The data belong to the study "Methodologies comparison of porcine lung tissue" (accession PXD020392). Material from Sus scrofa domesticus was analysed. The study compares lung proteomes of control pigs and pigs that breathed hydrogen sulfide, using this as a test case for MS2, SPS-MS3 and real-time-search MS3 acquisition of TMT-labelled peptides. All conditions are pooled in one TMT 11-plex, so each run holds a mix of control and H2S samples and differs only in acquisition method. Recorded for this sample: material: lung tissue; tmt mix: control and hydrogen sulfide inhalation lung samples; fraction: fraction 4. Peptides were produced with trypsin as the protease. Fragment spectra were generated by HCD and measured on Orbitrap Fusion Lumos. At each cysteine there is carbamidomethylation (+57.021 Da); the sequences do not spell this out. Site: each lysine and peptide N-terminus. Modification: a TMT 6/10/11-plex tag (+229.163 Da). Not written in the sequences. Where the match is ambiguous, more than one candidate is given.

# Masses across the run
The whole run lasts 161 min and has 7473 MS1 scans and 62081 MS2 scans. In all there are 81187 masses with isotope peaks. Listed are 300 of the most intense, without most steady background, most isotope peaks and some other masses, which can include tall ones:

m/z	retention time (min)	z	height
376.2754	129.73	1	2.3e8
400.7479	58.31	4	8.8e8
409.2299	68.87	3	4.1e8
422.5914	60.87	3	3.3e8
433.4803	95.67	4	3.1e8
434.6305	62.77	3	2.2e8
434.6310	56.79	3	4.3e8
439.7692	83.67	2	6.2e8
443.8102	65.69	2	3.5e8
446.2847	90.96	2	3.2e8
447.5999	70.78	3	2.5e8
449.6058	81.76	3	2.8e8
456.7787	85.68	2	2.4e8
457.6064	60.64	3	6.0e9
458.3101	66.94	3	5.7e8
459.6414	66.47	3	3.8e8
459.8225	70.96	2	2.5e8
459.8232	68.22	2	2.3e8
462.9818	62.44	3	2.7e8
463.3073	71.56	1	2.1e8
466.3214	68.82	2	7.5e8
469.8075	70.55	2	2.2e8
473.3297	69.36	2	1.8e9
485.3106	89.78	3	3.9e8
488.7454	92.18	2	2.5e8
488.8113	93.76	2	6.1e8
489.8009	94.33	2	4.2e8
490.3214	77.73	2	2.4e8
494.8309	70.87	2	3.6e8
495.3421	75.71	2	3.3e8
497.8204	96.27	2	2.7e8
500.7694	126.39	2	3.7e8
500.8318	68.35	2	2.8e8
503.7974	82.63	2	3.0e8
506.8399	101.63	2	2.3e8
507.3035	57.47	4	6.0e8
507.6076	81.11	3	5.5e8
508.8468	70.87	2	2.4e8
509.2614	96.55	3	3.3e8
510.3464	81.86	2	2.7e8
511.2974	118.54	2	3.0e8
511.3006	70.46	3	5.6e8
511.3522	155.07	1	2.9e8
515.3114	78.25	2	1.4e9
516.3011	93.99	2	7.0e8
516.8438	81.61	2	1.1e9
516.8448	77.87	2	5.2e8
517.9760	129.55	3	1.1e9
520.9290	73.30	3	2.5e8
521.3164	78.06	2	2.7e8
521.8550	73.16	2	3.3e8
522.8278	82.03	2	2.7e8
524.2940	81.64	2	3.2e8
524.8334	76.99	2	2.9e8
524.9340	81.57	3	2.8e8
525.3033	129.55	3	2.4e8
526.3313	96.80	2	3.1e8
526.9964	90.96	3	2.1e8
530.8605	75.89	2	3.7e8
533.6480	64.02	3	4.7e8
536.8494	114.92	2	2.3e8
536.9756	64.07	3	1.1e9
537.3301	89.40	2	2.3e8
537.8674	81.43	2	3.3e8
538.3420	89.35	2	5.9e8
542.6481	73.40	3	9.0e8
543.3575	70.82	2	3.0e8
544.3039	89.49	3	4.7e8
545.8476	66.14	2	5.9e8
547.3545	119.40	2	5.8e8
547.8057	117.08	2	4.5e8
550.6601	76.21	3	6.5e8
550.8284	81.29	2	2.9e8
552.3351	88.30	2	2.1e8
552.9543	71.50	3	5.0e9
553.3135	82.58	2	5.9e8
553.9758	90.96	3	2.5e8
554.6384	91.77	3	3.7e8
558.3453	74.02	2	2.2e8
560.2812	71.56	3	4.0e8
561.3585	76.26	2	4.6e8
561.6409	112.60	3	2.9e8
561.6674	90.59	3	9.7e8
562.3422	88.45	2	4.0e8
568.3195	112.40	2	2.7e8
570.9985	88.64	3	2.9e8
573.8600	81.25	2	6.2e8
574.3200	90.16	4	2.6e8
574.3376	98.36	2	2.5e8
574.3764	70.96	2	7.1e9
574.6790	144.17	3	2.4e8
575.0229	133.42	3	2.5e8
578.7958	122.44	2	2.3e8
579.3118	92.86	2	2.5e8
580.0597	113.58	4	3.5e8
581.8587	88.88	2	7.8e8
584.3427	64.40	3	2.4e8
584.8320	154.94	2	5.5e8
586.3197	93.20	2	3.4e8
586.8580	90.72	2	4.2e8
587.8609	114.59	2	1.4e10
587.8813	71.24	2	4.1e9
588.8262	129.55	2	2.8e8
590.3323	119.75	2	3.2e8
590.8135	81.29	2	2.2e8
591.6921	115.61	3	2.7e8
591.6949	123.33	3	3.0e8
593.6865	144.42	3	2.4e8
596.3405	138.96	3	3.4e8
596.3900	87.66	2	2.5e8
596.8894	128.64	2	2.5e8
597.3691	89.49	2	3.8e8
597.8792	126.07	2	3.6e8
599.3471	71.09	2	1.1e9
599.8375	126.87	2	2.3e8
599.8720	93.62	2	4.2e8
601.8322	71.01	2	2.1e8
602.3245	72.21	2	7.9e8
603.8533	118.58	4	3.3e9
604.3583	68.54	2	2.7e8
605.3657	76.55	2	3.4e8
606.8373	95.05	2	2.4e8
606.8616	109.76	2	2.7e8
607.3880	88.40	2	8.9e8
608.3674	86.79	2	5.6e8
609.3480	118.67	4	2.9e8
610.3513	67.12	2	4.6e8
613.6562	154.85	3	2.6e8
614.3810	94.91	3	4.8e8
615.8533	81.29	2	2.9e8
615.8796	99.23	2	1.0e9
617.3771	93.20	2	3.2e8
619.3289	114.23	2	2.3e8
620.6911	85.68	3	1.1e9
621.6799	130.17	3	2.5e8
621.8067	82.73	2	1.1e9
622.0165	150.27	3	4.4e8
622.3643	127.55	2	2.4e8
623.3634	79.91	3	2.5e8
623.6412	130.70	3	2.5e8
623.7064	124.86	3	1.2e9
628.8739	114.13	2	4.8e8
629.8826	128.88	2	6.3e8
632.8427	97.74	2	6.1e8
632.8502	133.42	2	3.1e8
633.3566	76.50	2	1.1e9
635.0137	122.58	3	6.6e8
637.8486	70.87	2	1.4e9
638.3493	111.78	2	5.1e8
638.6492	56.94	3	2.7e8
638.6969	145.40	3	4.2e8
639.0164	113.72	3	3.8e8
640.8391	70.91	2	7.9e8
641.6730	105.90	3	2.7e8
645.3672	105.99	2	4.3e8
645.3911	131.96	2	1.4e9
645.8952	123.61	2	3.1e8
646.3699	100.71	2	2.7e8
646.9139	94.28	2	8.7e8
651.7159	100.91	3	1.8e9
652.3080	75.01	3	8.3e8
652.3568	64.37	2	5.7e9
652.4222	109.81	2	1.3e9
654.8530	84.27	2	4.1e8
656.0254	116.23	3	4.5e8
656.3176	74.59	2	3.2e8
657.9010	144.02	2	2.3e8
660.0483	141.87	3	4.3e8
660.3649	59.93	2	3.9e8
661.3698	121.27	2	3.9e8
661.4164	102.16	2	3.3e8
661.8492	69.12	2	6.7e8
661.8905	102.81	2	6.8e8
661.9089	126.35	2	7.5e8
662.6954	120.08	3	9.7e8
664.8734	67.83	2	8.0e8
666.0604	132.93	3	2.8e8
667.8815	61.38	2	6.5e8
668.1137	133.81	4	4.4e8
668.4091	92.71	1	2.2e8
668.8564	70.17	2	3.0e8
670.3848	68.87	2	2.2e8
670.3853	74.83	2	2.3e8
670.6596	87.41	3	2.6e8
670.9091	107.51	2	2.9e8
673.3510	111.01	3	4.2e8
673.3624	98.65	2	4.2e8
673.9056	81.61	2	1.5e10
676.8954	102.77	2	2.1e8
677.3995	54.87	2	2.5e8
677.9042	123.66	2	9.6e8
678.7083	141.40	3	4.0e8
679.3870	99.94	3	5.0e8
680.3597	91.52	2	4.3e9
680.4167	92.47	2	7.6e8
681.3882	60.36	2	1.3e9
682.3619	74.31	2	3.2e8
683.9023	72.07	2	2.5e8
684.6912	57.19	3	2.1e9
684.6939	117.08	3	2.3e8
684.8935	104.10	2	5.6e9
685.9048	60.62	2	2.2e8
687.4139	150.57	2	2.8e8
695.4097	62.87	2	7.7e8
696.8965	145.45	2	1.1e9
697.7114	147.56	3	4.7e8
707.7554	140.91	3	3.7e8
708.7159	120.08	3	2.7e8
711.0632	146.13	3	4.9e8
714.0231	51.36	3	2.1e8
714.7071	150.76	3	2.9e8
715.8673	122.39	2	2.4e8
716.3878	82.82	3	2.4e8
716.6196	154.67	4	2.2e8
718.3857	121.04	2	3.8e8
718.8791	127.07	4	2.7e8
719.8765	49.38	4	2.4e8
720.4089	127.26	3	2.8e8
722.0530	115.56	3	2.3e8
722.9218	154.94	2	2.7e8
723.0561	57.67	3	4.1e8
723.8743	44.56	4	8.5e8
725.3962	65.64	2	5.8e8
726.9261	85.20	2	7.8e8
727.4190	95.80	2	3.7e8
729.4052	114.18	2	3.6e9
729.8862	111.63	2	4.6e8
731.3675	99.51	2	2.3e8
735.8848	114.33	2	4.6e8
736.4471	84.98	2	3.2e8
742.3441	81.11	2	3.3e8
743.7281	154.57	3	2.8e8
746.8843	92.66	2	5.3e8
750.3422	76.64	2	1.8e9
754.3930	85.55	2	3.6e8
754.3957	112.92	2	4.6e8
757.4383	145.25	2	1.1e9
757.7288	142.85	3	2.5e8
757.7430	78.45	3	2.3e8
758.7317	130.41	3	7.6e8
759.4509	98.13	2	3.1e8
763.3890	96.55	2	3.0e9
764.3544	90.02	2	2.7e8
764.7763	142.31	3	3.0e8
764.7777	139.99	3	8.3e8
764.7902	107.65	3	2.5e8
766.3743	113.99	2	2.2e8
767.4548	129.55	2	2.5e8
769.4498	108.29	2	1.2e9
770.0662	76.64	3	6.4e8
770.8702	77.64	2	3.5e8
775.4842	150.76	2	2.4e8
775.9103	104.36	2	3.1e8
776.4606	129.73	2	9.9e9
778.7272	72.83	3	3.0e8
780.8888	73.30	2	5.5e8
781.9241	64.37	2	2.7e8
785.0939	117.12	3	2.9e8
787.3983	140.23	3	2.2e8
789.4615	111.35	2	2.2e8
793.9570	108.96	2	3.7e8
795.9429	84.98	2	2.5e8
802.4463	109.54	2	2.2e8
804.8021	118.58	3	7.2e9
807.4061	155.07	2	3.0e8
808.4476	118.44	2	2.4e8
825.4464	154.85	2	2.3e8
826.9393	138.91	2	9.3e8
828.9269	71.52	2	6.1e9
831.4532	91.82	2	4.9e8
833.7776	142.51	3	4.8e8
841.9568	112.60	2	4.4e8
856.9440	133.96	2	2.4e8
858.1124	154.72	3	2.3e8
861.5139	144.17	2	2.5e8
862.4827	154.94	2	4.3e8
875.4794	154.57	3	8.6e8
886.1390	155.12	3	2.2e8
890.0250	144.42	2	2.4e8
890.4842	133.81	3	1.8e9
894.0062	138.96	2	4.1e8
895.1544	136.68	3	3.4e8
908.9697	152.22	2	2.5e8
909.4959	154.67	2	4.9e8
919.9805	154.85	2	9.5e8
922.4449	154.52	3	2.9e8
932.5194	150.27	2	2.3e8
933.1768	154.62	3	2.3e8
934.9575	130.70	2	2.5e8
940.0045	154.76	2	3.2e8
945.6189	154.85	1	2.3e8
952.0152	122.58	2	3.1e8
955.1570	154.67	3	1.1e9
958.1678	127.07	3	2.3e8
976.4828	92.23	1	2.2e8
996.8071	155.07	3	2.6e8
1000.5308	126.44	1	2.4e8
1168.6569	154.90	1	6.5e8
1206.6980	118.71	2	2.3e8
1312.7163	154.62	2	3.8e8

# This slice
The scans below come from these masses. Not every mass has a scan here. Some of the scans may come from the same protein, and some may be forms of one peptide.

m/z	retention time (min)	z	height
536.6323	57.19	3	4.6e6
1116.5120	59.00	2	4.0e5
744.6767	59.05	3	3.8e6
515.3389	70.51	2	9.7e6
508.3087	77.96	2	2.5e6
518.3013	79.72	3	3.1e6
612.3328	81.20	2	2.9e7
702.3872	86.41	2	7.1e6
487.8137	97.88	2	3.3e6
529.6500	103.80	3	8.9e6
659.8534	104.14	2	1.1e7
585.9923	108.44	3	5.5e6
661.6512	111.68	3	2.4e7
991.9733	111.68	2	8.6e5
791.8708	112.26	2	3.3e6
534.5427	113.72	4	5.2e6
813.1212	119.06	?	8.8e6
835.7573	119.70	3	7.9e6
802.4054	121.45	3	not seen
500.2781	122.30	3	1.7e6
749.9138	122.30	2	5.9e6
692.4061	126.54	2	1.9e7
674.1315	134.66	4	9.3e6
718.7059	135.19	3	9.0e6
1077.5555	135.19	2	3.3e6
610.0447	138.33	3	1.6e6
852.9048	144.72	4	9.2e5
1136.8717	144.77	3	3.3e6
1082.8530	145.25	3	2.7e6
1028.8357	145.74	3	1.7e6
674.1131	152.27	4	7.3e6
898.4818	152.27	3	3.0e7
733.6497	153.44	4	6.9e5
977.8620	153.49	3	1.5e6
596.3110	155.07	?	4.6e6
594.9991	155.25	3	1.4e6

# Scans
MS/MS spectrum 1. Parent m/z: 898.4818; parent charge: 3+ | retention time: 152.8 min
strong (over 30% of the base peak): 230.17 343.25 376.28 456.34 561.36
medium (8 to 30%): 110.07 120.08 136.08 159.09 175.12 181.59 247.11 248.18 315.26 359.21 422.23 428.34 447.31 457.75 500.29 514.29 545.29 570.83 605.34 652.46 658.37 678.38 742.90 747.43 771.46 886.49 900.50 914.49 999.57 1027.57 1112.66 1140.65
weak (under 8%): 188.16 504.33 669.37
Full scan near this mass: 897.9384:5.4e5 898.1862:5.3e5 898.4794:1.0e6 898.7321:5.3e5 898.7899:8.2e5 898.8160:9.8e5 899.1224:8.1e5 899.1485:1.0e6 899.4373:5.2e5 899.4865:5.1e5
Best candidate: RQEEAALISQEFSEVWGQK
ID confidence: 0.99
Interpreted peaks:
  120.08 immonium F
  159.09 immonium W
  230.17 whole tag
  376.28 y1
  422.23 b5²⁺
  457.75 b6²⁺
  504.33 y2
  514.29 b7²⁺
  561.36 y3
  570.83 b8²⁺
  605.34 b9-H2O²⁺
  669.37 b10-H2O²⁺
  678.38 b10²⁺
  742.90 b11²⁺
  747.43 y4
  886.49 a6
  914.49 b6
  1027.57 b7
  1112.66 a8
  1140.65 b8
Probably mixed in: EWLIEVPSNADPM[+15.9949]EDQFAK [z=3] - y2 447.31, b2 545.29, b3 658.37, b4 771.46, b5 900.50, b6 999.57

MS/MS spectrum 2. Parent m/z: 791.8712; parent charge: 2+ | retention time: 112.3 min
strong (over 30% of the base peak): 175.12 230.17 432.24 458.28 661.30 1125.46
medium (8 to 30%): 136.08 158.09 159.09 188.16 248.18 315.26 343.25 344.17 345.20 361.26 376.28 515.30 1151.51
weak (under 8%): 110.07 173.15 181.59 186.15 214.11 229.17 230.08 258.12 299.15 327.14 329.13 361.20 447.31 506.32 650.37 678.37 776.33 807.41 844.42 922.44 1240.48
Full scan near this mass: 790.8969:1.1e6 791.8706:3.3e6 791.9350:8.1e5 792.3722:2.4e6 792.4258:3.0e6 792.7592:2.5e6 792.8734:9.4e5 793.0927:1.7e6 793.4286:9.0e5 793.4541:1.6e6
Best candidate: LN[+0.9840]GYEDGGDAWR
ID confidence: 0.99
Interpreted peaks:
  136.08 immonium Y
  158.09 y1-NH3
  159.09 immonium W
  175.12 y1
  230.08 int(DGG)
  230.17 whole tag
  258.12 int(AW)
  315.26 a1
  343.25 b1
  344.17 y2-NH3
  361.20 y2
  432.24 y3
  458.28 b2
  515.30 b3
  650.37 a4
  661.30 y6
  678.37 b4
  776.33 y7
  807.41 b5
  922.44 b6
  1125.46 y10
  1151.51 b9
  1240.48 y11

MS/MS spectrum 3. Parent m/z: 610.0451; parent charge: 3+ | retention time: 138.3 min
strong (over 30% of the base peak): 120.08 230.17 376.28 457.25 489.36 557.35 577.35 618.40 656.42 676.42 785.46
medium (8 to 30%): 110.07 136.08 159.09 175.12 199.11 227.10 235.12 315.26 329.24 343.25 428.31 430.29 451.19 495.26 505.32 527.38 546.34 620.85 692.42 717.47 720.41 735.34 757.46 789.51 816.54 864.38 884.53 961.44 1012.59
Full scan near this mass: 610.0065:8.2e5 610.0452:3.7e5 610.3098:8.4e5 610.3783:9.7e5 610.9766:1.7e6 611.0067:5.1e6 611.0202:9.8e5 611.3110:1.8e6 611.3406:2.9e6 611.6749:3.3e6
Best candidate: VVVEEVQVVELK
ID confidence: 0.99
Interpreted peaks:
  230.17 whole tag
  329.24 b1
  376.28 y1
  428.31 b2
  489.36 y2
  527.38 b3
  618.40 y3
  656.42 b4
  717.47 y4
  757.46 a5
  785.46 b5
  816.54 y5
  884.53 b6
  1012.59 b7

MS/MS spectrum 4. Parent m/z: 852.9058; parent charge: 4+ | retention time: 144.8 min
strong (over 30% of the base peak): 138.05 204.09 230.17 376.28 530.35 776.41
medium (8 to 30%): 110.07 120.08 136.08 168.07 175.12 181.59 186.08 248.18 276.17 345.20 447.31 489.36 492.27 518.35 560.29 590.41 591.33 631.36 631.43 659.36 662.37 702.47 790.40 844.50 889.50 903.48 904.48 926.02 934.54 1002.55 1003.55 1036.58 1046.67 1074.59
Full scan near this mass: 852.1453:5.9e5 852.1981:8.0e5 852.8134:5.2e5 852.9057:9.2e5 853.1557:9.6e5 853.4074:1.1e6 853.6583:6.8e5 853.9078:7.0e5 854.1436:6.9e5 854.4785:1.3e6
Best candidate: no reliable match

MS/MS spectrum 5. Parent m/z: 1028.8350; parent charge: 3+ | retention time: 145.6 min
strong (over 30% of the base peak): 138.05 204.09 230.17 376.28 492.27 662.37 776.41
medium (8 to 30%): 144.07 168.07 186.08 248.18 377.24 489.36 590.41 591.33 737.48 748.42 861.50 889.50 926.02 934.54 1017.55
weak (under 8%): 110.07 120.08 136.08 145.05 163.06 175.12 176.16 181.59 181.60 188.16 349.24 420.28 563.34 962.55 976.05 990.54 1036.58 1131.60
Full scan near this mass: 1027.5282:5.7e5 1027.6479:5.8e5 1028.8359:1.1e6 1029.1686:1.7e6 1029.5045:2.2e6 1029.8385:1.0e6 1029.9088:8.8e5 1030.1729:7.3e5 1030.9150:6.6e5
Best candidate: no confident match

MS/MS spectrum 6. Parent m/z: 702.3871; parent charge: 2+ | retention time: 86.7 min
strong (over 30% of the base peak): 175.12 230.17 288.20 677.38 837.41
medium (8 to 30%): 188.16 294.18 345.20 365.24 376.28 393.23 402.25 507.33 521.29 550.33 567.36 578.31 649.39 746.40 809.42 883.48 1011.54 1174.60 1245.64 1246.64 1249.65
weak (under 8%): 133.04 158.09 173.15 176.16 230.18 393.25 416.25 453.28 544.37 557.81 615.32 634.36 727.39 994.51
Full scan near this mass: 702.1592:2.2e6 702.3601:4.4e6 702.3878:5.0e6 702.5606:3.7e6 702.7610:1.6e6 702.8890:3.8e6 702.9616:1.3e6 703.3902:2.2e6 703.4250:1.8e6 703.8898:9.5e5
Best candidate: YQGVCPPVVR
ID confidence: 0.99
Interpreted peaks:
  133.04 immonium C(cam)
  158.09 y1-NH3
  175.12 y1
  230.17 whole tag
  294.18 int(PPV)
  365.24 a1
  393.23 b1
  393.25 int(PPVV)
  453.28 y4-NH3
  521.29 b2
  550.33 y5-NH3
  567.36 y5
  578.31 b3
  649.39 a4
  677.38 b4
  727.39 y6
  809.42 a5
  837.41 b5
  883.48 y8
  994.51 y9-NH3
  1011.54 y9

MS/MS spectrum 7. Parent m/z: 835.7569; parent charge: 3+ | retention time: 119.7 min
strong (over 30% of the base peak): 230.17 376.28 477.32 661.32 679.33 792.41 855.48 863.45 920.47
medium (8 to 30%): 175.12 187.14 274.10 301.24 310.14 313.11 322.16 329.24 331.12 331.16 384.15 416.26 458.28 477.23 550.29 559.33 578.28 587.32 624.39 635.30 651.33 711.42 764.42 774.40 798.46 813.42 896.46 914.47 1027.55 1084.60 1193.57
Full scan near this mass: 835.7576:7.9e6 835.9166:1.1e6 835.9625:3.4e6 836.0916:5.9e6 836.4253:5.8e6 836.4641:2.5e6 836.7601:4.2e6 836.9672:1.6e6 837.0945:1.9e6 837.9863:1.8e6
Best candidate: SCTTLAGTGDAGDTIGSSFTK
ID confidence: 0.99
Interpreted peaks:
  230.17 whole tag
  274.10 int(TGD)
  331.12 int(GTGD)
  376.28 y1
  477.23 b2
  477.32 y2
  550.29 a3
  578.28 b3
  624.39 y3
  651.33 a4
  661.32 b4-H2O
  679.33 b4
  711.42 y4
  764.42 a5
  774.40 b5-H2O
  792.41 b5
  798.46 y5
  855.48 y6
  863.45 b6
  920.47 b7
  1193.57 b10
Probably mixed in: VEEPETLVELQR [z=2] - y1 175.12, y3 416.26, b2 458.28, b3 587.32, b5 813.42, b6 914.47, b7 1027.55, y9 1084.60

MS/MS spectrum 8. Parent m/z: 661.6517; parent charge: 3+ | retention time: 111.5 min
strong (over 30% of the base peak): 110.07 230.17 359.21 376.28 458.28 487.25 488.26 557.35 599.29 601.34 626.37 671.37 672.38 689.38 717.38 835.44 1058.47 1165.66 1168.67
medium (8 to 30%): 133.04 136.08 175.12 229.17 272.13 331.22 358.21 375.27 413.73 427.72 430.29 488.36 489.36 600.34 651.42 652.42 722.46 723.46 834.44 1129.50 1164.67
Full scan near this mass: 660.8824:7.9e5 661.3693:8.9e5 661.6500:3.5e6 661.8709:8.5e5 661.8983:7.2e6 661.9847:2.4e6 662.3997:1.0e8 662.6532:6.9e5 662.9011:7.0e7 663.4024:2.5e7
Best candidate: EVVCHASAWDFYNR
ID confidence: 0.99
Interpreted peaks:
  110.07 immonium H
  133.04 immonium C(cam)
  136.08 immonium Y
  175.12 y1
  230.17 whole tag
  272.13 y2-NH3
  331.22 a1
  359.21 b1
  427.72 b5²⁺
  430.29 a2
  458.28 b2
  557.35 b3
  599.29 y4
  689.38 a4
  717.38 b4
  1058.47 y8
  1129.50 y9
Probably mixed in: EELAYLK [z=2] - y1 376.28, b2 488.26, y2 489.36, b3 601.34, y3 652.42, b4 672.38, y4 723.46, b5 835.44

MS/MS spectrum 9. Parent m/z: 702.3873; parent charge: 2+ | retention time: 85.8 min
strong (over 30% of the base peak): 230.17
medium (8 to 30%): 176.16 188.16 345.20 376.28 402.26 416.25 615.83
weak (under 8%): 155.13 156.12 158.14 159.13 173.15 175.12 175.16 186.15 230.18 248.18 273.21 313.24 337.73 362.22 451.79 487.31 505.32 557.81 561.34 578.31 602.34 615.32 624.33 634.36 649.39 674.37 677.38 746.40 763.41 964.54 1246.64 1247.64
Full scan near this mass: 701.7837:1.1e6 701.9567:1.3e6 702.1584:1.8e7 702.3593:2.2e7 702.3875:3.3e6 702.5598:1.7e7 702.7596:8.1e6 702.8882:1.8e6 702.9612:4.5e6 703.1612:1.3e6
Same precursor as scan 6. Recurring here: that scan's b3, b4 and y1.
Best candidate: YQGVCPPVVR
ID confidence: 0.90
Interpreted peaks:
  175.12 y1
  230.17 whole tag
  578.31 b3
  649.39 a4
  677.38 b4

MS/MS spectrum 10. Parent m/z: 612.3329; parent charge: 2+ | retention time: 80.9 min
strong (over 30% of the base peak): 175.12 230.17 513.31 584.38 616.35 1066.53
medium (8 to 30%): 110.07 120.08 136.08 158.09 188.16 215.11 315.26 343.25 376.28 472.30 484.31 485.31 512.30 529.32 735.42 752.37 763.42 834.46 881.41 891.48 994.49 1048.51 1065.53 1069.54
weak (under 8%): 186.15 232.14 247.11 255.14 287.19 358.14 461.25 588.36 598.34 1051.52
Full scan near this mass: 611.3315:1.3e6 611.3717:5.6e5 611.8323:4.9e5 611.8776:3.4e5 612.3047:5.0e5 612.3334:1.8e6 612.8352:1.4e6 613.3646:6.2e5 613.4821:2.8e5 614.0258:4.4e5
Best candidate: LEGSFAGTGR
ID confidence: 0.99
Interpreted peaks:
  120.08 immonium F
  158.09 y1-NH3
  175.12 y1
  215.11 y2-NH3
  230.17 whole tag
  232.14 y2
  315.26 a1
  343.25 b1
  461.25 y5
  472.30 b2
  529.32 b3
  588.36 a4
  598.34 b4-H2O
  616.35 b4
  735.42 a5
  752.37 y8
  763.42 b5
  834.46 b6
  881.41 y9
  891.48 b7

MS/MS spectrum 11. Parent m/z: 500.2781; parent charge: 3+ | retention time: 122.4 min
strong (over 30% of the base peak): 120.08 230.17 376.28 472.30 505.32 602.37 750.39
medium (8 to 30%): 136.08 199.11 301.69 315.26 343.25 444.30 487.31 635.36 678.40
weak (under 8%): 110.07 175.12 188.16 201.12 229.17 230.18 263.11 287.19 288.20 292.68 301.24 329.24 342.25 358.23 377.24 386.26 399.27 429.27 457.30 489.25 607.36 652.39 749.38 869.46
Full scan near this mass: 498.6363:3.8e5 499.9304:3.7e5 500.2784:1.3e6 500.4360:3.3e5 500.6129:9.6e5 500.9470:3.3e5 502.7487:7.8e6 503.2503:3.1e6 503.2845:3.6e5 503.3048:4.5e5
Best candidate: LEYDFPEK
ID confidence: 0.99
Interpreted peaks:
  120.08 immonium F
  136.08 immonium Y
  230.17 whole tag
  292.68 y3-H2O²⁺
  301.69 y3²⁺
  315.26 a1
  343.25 b1
  376.28 y1
  444.30 a2
  472.30 b2
  487.31 y2-H2O
  505.32 y2
  602.37 y3
  607.36 a3
  635.36 b3
  750.39 b4

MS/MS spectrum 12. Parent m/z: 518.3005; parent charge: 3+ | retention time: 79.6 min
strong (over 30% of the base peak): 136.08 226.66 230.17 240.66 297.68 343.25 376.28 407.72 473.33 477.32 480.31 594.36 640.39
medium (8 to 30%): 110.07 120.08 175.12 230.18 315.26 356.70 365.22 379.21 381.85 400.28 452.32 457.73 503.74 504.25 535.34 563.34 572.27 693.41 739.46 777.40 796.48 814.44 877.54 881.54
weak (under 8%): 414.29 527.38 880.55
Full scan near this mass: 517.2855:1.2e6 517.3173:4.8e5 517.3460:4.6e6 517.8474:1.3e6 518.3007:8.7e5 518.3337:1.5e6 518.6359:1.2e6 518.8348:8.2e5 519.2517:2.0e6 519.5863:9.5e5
Best candidate: LHNYGVYTK
ID confidence: 0.99
Interpreted peaks:
  110.07 immonium H
  136.08 immonium Y
  230.17 whole tag
  240.66 b2²⁺
  297.68 b3²⁺
  315.26 a1
  343.25 b1
  376.28 y1
  379.21 b4²⁺
  407.72 b5²⁺
  452.32 a2
  477.32 y2
  480.31 b2
  594.36 b3
  640.39 y3
  739.46 y4
  796.48 y5
  814.44 b5

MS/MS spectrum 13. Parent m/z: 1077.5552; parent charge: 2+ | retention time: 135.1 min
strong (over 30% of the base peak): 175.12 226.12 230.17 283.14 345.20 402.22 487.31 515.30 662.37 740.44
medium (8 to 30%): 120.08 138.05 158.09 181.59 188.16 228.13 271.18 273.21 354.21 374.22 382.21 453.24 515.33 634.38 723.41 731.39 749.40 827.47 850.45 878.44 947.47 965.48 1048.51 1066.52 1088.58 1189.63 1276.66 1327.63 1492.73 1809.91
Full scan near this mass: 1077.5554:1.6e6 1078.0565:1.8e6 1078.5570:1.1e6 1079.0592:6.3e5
Best candidate: DGIFSESTFNSPQGVAIR
ID confidence: 0.99
Interpreted peaks:
  120.08 immonium F
  158.09 y1-NH3
  175.12 y1
  226.12 int(PQ)
  228.13 int(GVA)
  230.17 whole tag
  271.18 y2-NH3
  283.14 int(PQG)
  345.20 b1
  374.22 a2
  382.21 int(PQGV)
  402.22 b2
  453.24 int(PQGVA)
  487.31 a3
  515.30 b3
  515.33 y5
  634.38 a4
  662.37 b4
  723.41 y7-NH3
  731.39 b5-H2O
  740.44 y7
  749.40 b5
  827.47 y8
  850.45 a6
  878.44 b6
  947.47 b7-H2O
  965.48 b7
  1048.51 b8-H2O
  1066.52 b8
  1088.58 y10
  1189.63 y11
  1276.66 y12
  1327.63 b10
  1492.73 y14
  1809.91 y17

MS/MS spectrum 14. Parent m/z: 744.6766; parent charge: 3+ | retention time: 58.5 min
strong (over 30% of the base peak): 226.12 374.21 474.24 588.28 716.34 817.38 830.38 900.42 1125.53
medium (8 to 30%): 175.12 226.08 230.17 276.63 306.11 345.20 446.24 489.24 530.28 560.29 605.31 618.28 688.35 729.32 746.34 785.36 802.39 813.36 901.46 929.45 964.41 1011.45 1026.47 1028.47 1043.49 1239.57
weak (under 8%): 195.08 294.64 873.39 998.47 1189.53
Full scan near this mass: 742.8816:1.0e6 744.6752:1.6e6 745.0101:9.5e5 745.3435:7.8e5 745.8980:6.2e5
Best candidate: DENQNVNPQM[+15.9949]AQEDAQR
ID confidence: 0.99
Interpreted peaks:
  175.12 y1
  226.12 int(PQ)
  230.17 whole tag
  345.20 b1
  374.21 y3
  446.24 a2
  474.24 b2
  489.24 y4
  560.29 a3
  588.28 b3
  618.28 y5
  688.35 a4
  716.34 b4
  729.32 y6-NH3
  746.34 y6
  802.39 a5
  813.36 b5-NH3
  817.38 y7
  830.38 b5
  900.42 y8-CH4SO
  901.46 a6
  929.45 b6
  964.41 y8
  1026.47 b7-NH3
  1028.47 y9-CH4SO
  1043.49 b7
  1125.53 y10-CH4SO
  1189.53 y10
  1239.57 y11-CH4SO

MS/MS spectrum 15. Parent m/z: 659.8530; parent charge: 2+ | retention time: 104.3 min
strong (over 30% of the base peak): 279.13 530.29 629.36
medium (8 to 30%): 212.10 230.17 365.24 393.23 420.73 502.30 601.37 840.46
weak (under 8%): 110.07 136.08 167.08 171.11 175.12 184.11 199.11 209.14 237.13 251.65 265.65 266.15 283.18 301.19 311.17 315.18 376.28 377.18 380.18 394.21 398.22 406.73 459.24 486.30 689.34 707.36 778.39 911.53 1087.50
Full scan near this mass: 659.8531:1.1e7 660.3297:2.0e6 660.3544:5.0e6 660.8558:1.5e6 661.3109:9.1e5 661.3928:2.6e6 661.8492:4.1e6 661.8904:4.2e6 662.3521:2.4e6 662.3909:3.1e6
Best candidate: YHVPNVTPY
ID confidence: 0.98
Interpreted peaks:
  110.07 immonium H
  136.08 immonium Y
  171.11 int(TP-CO)
  184.11 int(PN-CO)
  199.11 int(TP)
  209.14 int(HV-CO)
  212.10 int(PN)
  230.17 whole tag
  237.13 int(HV)
  279.13 y2
  311.17 int(VPN)
  365.24 a1
  380.18 y3
  393.23 b1
  420.73 b5²⁺
  502.30 a2
  530.29 b2
  601.37 a3
  629.36 b3
  840.46 b5

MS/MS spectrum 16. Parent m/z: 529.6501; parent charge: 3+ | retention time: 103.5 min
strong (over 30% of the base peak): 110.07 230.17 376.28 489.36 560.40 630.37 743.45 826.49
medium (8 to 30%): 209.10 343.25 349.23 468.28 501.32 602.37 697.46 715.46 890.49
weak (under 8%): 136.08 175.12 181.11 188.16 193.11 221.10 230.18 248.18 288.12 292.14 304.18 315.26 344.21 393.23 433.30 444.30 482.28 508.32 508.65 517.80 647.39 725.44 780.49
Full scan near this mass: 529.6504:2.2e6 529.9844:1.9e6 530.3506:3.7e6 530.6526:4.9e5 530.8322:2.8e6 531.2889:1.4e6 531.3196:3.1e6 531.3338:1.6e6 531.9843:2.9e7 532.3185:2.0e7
Best candidate: ITGEIM[+15.9949]HALK
ID confidence: 0.99
Interpreted peaks:
  110.07 immonium H
  181.11 int(HA-CO)
  209.10 int(HA)
  230.17 whole tag
  288.12 int(TGE)
  315.26 a1
  343.25 b1
  349.23 y4²⁺
  376.28 y1
  444.30 b2
  489.36 y2
  501.32 b3
  508.32 prec-CH4SO³⁺
  508.65 prec-CH4SO³⁺+i
  560.40 y3
  602.37 a4
  630.37 b4
  697.46 y4
  715.46 a5
  725.44 b5-H2O
  743.45 b5
  780.49 y5-CH4SO
  826.49 b6-CH4SO
  890.49 b6

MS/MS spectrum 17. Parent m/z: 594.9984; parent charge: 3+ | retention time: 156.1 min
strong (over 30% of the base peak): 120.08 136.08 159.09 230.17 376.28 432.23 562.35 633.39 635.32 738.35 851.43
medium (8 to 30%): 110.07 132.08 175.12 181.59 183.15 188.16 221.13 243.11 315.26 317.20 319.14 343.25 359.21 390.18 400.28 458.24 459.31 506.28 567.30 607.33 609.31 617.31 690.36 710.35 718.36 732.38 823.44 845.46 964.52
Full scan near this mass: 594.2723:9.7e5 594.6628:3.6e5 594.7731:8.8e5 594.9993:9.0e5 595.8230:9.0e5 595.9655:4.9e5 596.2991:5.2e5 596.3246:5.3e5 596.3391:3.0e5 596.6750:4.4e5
Best candidate: SYEELLWAWK
ID confidence: 0.99
Interpreted peaks:
  136.08 immonium Y
  159.09 immonium W
  230.17 whole tag
  317.20 b1
  376.28 y1
  562.35 y2
  609.31 b3
  633.39 y3
  710.35 a4
  738.35 b4
  823.44 a5
  851.43 b5
  964.52 b6

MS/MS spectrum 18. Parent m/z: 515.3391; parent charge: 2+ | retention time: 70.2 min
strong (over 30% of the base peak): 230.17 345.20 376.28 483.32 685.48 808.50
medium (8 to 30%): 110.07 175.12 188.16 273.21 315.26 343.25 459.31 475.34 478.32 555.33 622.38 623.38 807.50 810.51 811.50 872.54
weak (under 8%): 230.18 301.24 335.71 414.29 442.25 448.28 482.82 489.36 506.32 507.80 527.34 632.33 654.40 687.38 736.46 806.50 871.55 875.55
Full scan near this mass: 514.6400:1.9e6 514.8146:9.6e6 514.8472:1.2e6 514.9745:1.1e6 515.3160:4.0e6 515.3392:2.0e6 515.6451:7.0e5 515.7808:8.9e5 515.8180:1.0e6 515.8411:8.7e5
Best candidate: not identified

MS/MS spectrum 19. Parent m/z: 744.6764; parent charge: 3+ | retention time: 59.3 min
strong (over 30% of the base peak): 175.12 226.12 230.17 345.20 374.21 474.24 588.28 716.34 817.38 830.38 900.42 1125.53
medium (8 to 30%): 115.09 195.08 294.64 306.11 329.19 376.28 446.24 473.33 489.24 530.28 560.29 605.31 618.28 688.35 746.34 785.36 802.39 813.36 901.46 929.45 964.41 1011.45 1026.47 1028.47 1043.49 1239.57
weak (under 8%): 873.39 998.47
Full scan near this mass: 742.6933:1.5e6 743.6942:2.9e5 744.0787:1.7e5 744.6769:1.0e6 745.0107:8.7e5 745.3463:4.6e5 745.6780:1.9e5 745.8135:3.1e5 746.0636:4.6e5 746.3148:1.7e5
Same precursor as scan 14. Shared peaks include scan 14's b7, y1, y3, y4, y5, y6, y7 and y8.
Best candidate: DENQNVNPQM[+15.9949]AQEDAQR
ID confidence: 0.99
Interpreted peaks:
  175.12 y1
  226.12 int(PQ)
  230.17 whole tag
  345.20 b1
  374.21 y3
  446.24 a2
  474.24 b2
  489.24 y4
  560.29 a3
  588.28 b3
  618.28 y5
  688.35 a4
  716.34 b4
  746.34 y6
  802.39 a5
  813.36 b5-NH3
  817.38 y7
  830.38 b5
  900.42 y8-CH4SO
  901.46 a6
  929.45 b6
  964.41 y8
  1026.47 b7-NH3
  1028.47 y9-CH4SO
  1043.49 b7
  1125.53 y10-CH4SO
  1239.57 y11-CH4SO

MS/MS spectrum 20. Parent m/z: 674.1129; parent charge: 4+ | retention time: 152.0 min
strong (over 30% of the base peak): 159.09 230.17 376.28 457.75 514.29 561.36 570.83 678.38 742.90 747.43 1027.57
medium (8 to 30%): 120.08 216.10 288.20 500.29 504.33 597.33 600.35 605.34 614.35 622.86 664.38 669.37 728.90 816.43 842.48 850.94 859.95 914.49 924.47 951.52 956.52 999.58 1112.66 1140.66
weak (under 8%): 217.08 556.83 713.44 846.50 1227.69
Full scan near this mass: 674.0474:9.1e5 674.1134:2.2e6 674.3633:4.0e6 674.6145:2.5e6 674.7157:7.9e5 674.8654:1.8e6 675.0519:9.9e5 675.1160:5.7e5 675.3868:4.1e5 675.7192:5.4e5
The same neutral mass as scan 1, in a different charge state. Shared peaks include scan 1's b8, b8²⁺, b10²⁺, b11²⁺, y1, y2, y3 and y4.
Best candidate: RQEEAALISQEFSEVWGQK
ID confidence: 0.99
Interpreted peaks:
  120.08 immonium F
  159.09 immonium W
  216.10 int(SQ)
  217.08 int(SE)
  230.17 whole tag
  376.28 y1
  457.75 b6²⁺
  504.33 y2
  514.29 b7²⁺
  561.36 y3
  570.83 b8²⁺
  605.34 b9-H2O²⁺
  614.35 b9²⁺
  669.37 b10-H2O²⁺
  678.38 b10²⁺
  742.90 b11²⁺
  747.43 y4
  816.43 b12²⁺
  846.50 y5
  850.94 b13-H2O²⁺
  859.95 b13²⁺
  914.49 b6
  924.47 b14²⁺
  999.58 a7
  1027.57 b7
  1112.66 a8
  1140.66 b8
  1227.69 b9
Probably mixed in: IQELENLPGSLPPDLR [z=3] - y2 288.20, y5 597.33, b3 600.35, b4 713.44, b5 842.48, y9 951.52, b6 956.52

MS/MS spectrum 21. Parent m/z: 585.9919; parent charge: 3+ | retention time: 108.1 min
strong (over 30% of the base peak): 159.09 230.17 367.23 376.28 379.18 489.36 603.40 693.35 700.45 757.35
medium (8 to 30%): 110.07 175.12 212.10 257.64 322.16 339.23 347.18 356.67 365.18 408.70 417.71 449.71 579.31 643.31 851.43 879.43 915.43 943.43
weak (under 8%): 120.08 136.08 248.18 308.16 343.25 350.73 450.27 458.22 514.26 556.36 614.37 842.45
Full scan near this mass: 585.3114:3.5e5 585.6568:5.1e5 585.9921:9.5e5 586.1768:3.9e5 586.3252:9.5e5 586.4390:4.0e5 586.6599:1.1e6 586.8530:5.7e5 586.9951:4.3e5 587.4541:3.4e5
Best candidate: HM[+15.9949]ENWIPNLK
ID confidence: 0.99
Interpreted peaks:
  110.07 immonium H
  159.09 immonium W
  212.10 int(PN)
  230.17 whole tag
  257.64 b2²⁺
  322.16 b3²⁺
  339.23 a1
  350.73 y4²⁺
  367.23 b1
  376.28 y1
  379.18 b4²⁺
  450.27 b2-CH4SO
  489.36 y2
  514.26 b2
  579.31 b3-CH4SO
  603.40 y3
  643.31 b3
  693.35 b4-CH4SO
  700.45 y4
  757.35 b4
  879.43 b5-CH4SO
  915.43 a5
  943.43 b5

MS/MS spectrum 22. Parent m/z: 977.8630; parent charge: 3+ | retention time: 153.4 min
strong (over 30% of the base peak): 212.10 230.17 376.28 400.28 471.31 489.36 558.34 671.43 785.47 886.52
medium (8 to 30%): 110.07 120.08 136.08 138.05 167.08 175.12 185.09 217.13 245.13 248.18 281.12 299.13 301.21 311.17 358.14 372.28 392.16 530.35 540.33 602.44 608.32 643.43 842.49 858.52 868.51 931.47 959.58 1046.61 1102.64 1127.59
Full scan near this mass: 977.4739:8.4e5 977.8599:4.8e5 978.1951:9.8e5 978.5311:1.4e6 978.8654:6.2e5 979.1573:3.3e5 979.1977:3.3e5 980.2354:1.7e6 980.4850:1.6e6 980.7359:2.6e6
Best candidate: AVASLNTPFM[+15.9949]PSNPNVSPMEIIK
ID confidence: 0.99
Interpreted peaks:
  120.08 immonium F
  167.08 int(PS-H2O)
  185.09 int(PS)
  212.10 int(NP)
  217.13 int(PF-CO)
  230.17 whole tag
  245.13 int(PF)
  281.12 int(PSN-H2O)
  299.13 int(PSN)
  301.21 b1
  311.17 int(PNV)
  358.14 int(PME)
  372.28 a2
  376.28 y1
  392.16 int(PFM[+15.9949])
  400.28 b2
  471.31 b3
  489.36 y2
  530.35 a4
  540.33 b4-H2O
  558.34 b4
  602.44 y3
  643.43 a5
  671.43 b5
  785.47 b6
  858.52 a7
  868.51 b7-H2O
  886.52 b7
  959.58 y6
  1046.61 y7

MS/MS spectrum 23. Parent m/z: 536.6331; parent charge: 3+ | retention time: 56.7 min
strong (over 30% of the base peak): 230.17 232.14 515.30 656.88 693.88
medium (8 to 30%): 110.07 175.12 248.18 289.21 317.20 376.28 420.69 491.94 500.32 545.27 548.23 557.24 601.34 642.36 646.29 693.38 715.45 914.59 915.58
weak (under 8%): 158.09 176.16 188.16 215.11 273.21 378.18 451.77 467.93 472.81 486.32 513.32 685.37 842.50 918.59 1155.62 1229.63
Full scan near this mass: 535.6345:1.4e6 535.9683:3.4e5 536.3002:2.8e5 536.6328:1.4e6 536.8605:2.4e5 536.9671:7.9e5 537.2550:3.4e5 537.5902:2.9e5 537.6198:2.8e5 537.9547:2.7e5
Best candidate: SM[+15.9949]LEKPTDGR
ID confidence: 0.99
Interpreted peaks:
  158.09 y1-NH3
  175.12 y1
  215.11 y2-NH3
  230.17 whole tag
  232.14 y2
  289.21 a1
  317.20 b1
  451.77 y6²⁺
  513.32 b3-CH4SO
  515.30 prec-CH4SO³⁺
  545.27 y5
  642.36 b4-CH4SO

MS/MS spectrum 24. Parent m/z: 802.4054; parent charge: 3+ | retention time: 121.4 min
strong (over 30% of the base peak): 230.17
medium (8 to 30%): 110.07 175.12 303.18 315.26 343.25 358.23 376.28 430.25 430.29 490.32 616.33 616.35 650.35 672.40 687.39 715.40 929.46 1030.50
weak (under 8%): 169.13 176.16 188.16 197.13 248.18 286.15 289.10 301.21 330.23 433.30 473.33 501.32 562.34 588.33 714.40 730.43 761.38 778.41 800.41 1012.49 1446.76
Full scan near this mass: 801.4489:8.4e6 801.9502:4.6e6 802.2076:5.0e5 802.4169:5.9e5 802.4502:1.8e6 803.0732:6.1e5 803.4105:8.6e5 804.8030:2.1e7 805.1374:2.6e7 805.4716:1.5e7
Best candidate: AEWPSETPVLCQQCGGK
ID confidence: 0.99
Interpreted peaks:
  230.17 whole tag
  301.21 b1
  376.28 y1
  430.25 b2
  433.30 y2
  490.32 y3
  588.33 a3
  616.33 b3
  650.35 y4
  761.38 y5-NH3
  778.41 y5
  800.41 b5
  929.46 b6
  1012.49 b7-H2O
  1030.50 b7

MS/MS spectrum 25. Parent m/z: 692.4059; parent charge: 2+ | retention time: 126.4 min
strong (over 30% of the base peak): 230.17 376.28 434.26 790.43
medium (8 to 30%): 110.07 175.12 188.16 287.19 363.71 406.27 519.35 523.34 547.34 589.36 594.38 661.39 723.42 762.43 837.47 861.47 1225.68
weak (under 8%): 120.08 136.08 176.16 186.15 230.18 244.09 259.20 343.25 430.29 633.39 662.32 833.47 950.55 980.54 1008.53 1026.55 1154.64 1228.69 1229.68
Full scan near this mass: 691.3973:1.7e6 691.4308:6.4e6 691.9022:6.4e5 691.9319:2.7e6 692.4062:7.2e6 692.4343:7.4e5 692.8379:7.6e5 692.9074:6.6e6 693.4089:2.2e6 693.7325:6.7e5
Best candidate: GFLNEAFK
ID confidence: 0.99
Interpreted peaks:
  120.08 immonium F
  230.17 whole tag
  244.09 int(NE)
  259.20 a1
  287.19 b1
  376.28 y1
  406.27 a2
  434.26 b2
  519.35 a3
  523.34 y2
  547.34 b3
  594.38 y3
  633.39 a4
  661.39 b4
  723.42 y4
  762.43 a5
  790.43 b5
  833.47 a6
  837.47 y5
  861.47 b6
  950.55 y6
  980.54 a7
  1008.53 b7

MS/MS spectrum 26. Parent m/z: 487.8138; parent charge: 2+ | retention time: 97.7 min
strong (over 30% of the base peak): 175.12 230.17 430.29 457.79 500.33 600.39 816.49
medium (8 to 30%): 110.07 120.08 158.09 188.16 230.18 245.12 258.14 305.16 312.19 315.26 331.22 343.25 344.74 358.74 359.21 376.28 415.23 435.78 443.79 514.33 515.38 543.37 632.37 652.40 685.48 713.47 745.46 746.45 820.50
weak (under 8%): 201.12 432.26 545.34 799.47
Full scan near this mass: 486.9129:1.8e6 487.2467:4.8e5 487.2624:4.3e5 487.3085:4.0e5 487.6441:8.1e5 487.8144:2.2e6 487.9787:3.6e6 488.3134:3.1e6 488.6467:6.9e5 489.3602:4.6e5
Best candidate: LSLGLSR
ID confidence: 0.55
Could also be: LSIGISR [0.15]; ISIGLSR [0.15]; ISLGLSR [0.15]
The I/L forms fit the peaks equally well.
Interpreted peaks, assuming the first:
  158.09 y1-NH3
  175.12 y1
  201.12 int(SL)
  230.17 whole tag
  245.12 y2-NH3
  258.14 int(SLG)
  315.26 a1
  343.25 b1
  415.23 y4-NH3
  430.29 b2
  432.26 y4
  515.38 a3
  543.37 b3
  545.34 y5
  600.39 b4
  632.37 y6
  685.48 a5
  713.47 b5

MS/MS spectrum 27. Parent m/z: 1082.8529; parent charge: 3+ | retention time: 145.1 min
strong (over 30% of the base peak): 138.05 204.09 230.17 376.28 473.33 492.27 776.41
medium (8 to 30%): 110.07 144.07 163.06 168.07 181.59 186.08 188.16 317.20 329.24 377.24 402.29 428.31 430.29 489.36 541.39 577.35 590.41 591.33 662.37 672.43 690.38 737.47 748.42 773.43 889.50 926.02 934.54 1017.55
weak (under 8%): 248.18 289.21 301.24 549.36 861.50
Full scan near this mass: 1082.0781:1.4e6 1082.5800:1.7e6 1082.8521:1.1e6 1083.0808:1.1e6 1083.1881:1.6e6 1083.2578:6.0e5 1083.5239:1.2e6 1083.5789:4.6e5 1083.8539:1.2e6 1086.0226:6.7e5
Best candidate: no reliable match

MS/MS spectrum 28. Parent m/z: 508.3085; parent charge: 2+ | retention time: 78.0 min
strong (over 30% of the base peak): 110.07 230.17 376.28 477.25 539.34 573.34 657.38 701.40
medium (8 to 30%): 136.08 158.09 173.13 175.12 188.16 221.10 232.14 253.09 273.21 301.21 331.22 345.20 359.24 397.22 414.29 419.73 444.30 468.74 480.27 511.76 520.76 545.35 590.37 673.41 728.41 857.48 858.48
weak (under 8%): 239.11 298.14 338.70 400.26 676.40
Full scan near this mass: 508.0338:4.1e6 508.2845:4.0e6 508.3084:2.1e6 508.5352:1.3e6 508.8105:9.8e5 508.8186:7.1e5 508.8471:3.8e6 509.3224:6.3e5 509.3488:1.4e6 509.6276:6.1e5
Best candidate: ALQDALR
ID confidence: 0.95
Interpreted peaks:
  158.09 y1-NH3
  175.12 y1
  230.17 whole tag
  273.21 a1
  301.21 b1
  359.24 y3
  414.29 b2
  657.38 b4
  728.41 b5

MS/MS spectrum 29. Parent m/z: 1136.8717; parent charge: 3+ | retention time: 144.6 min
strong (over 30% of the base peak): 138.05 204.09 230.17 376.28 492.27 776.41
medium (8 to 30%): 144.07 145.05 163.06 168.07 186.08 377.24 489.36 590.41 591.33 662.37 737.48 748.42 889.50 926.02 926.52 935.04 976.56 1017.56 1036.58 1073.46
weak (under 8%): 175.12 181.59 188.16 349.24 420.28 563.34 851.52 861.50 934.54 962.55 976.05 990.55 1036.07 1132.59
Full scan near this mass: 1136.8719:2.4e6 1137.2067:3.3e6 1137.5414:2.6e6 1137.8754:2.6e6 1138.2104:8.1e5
Best candidate: FDVANIQN[+1540.5285]FTLK
ID confidence: 0.90
Interpreted peaks:
  138.05 HexNAc fragment
  144.07 HexNAc fragment
  168.07 HexNAc-2H2O
  186.08 HexNAc-H2O
  204.09 HexNAc
  230.17 whole tag
  349.24 a1
  376.28 y1
  377.24 b1
  489.36 y2
  492.27 b2
  563.34 a3
  590.41 y3
  591.33 b3
  662.37 b4
  737.48 y4
  748.42 a5
  776.41 b5
  851.52 y5
  861.50 a6
  889.50 b6
  934.54 Y0²⁺
  935.04 Y0²⁺+i
  962.55 y6-NH3
  1017.56 b7
  1036.07 Y1²⁺
  1036.58 Y1²⁺+i

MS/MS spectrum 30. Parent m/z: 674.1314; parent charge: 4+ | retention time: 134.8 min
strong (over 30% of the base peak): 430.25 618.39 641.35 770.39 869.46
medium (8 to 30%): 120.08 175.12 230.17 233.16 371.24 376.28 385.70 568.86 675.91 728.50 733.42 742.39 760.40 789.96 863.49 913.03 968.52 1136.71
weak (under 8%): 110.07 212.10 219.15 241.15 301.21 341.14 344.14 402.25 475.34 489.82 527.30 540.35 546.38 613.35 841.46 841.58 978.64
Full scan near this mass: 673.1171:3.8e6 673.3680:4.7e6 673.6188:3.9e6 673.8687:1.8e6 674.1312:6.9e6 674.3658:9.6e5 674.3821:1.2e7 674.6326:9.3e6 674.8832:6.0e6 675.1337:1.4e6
Best candidate: AEPNEVVFLDDVGTHLKPVR
ID confidence: 0.99
Interpreted peaks:
  110.07 immonium H
  120.08 immonium F
  175.12 y1
  212.10 int(PN)
  230.17 whole tag
  301.21 b1
  341.14 int(EPN)
  344.14 int(LDD)
  371.24 y3
  402.25 a2
  430.25 b2
  489.82 y6²⁺
  527.30 b3
  540.35 y7²⁺
  568.86 y8²⁺
  613.35 a4
  618.39 y9²⁺
  641.35 b4
  675.91 y10²⁺
  728.50 y4
  733.42 y11²⁺
  742.39 a5
  770.39 b5
  789.96 y12²⁺
  841.46 a6
  841.58 y5
  863.49 y13²⁺
  869.46 b6
  913.03 y14²⁺
  968.52 b7
  978.64 y6
  1136.71 y8

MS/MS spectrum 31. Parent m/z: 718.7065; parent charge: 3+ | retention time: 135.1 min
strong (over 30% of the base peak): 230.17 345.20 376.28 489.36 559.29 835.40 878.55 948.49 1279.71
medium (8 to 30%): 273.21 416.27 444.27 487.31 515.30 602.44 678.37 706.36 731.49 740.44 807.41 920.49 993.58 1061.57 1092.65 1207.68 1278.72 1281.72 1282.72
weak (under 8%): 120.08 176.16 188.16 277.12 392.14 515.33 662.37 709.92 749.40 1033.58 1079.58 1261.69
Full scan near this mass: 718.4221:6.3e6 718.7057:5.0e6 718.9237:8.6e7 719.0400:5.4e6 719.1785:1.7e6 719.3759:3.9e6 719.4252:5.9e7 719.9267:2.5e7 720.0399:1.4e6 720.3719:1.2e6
The same neutral mass as scan 13, at another charge and at about the same time. The peaks in common include that scan's b1, b3, b4, b5, y5 and y7.
Best candidate: DGIFSESTFNSPQGVAIR
ID confidence: 0.90
Interpreted peaks:
  120.08 immonium F
  230.17 whole tag
  345.20 b1
  487.31 a3
  515.30 b3
  515.33 y5
  662.37 b4
  740.44 y7
  749.40 b5
Probably mixed in: DVDFELIK [z=2] - y1 376.28, b2 444.27, y2 489.36, b3 559.29, y3 602.44, b4 706.36, y4 731.49, b5 835.40, y5 878.55, b6 948.49, y6 993.58, b7 1061.57, y7 1092.65

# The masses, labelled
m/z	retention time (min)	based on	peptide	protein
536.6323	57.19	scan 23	SM[+15.9949]LEKPTDGR	ACE
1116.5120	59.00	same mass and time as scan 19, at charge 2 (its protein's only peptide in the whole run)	DENQNVNPQM[+15.9949]AQEDAQR	ANXA7 (rests on one peptide)
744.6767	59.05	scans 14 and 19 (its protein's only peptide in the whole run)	DENQNVNPQM[+15.9949]AQEDAQR	ANXA7 (rests on one peptide)
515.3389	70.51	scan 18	not assigned	-
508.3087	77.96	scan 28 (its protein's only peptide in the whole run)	ALQDALR	Pericentrin/AKAP-450 centrosomal targeting domain-containing protein (A0A8D1L3I5) (rests on one peptide)
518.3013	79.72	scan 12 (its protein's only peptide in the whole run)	LHNYGVYTK	PROC (rests on one peptide)
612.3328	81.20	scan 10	LEGSFAGTGR	ACE
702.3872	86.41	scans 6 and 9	YQGVCPPVVR	ACE
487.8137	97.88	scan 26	LSLGLSR (I or L uncertain)	PDLIM7
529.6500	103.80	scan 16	ITGEIM[+15.9949]HALK	PDLIM7
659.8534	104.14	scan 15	YHVPNVTPY	ACE
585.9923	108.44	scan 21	HM[+15.9949]ENWIPNLK	Epoxide hydrolase 2 (A0A8D0TC57)
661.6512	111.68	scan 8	EVVCHASAWDFYNR	ACE
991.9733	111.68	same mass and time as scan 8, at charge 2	EVVCHASAWDFYNR	ACE
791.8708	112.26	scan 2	LN[+0.9840]GYEDGGDAWR	ACE
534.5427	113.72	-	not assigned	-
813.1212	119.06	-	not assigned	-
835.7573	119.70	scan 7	SCTTLAGTGDAGDTIGSSFTK	NHL repeat-containing protein 2 (A0A8D1FWK4)
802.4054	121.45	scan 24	AEWPSETPVLCQQCGGK	UBE2O
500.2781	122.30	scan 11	LEYDFPEK	PDPK1
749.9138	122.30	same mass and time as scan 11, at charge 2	LEYDFPEK	PDPK1
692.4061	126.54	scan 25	GFLNEAFK	Epoxide hydrolase 2 (A0A8D0TC57)
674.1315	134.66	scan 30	AEPNEVVFLDDVGTHLKPVR	Epoxide hydrolase 2 (A0A8D0TC57)
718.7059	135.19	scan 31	DGIFSESTFNSPQGVAIR	NHL repeat-containing protein 2 (A0A8D1FWK4)
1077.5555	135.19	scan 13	DGIFSESTFNSPQGVAIR	NHL repeat-containing protein 2 (A0A8D1FWK4)
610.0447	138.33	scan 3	VVVEEVQVVELK	UBE2O
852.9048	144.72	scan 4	not assigned	-
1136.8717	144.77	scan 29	FDVANIQN[+1540.5285]FTLK	ACE
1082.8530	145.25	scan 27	not assigned	-
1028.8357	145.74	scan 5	not assigned	-
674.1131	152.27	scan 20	RQEEAALISQEFSEVWGQK	ACE
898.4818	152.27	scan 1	RQEEAALISQEFSEVWGQK	ACE
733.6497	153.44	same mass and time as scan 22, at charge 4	AVASLNTPFM[+15.9949]PSNPNVSPMEIIK	Epoxide hydrolase 2 (A0A8D0TC57)
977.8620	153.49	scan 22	AVASLNTPFM[+15.9949]PSNPNVSPMEIIK	Epoxide hydrolase 2 (A0A8D0TC57)
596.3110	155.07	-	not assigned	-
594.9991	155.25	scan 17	SYEELLWAWK	ACE

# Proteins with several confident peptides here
- Scans 1, 2, 6, 8, 9, 10, 15, 17, 20, 23 and 29: 9 peptides of Angiotensin-converting enzyme (ACE, F1RRW5). These scans cover residues 86-104, 360-373, 502-511, 522-530, 710-721, 782-791, 818-829, 947-956 and 1236-1245 of its 1309 residues.
- Scans 3 and 24: 2 peptides of (E3-independent) E2 ubiquitin-conjugating enzyme (UBE2O, A0A4X1UXX2). These scans cover residues 296-307 and 904-920 of its 1296 residues.
- Scans 7, 13 and 31: 2 peptides of NHL repeat-containing protein 2 (A0A8D1FWK4). These scans cover residues 270-287 and 508-528 of its 725 residues.
- Scans 16 and 26: 2 peptides of PDZ and LIM domain protein 7 (PDLIM7, A0A4X1SDF2). These scans cover residues 134-140 and 458-467 of its 567 residues.
- Scans 21, 22, 25 and 30: 4 peptides of Epoxide hydrolase 2 (A0A8D0TC57). These scans cover residues 35-42, 175-194, 374-396 and 526-535 of its 575 residues.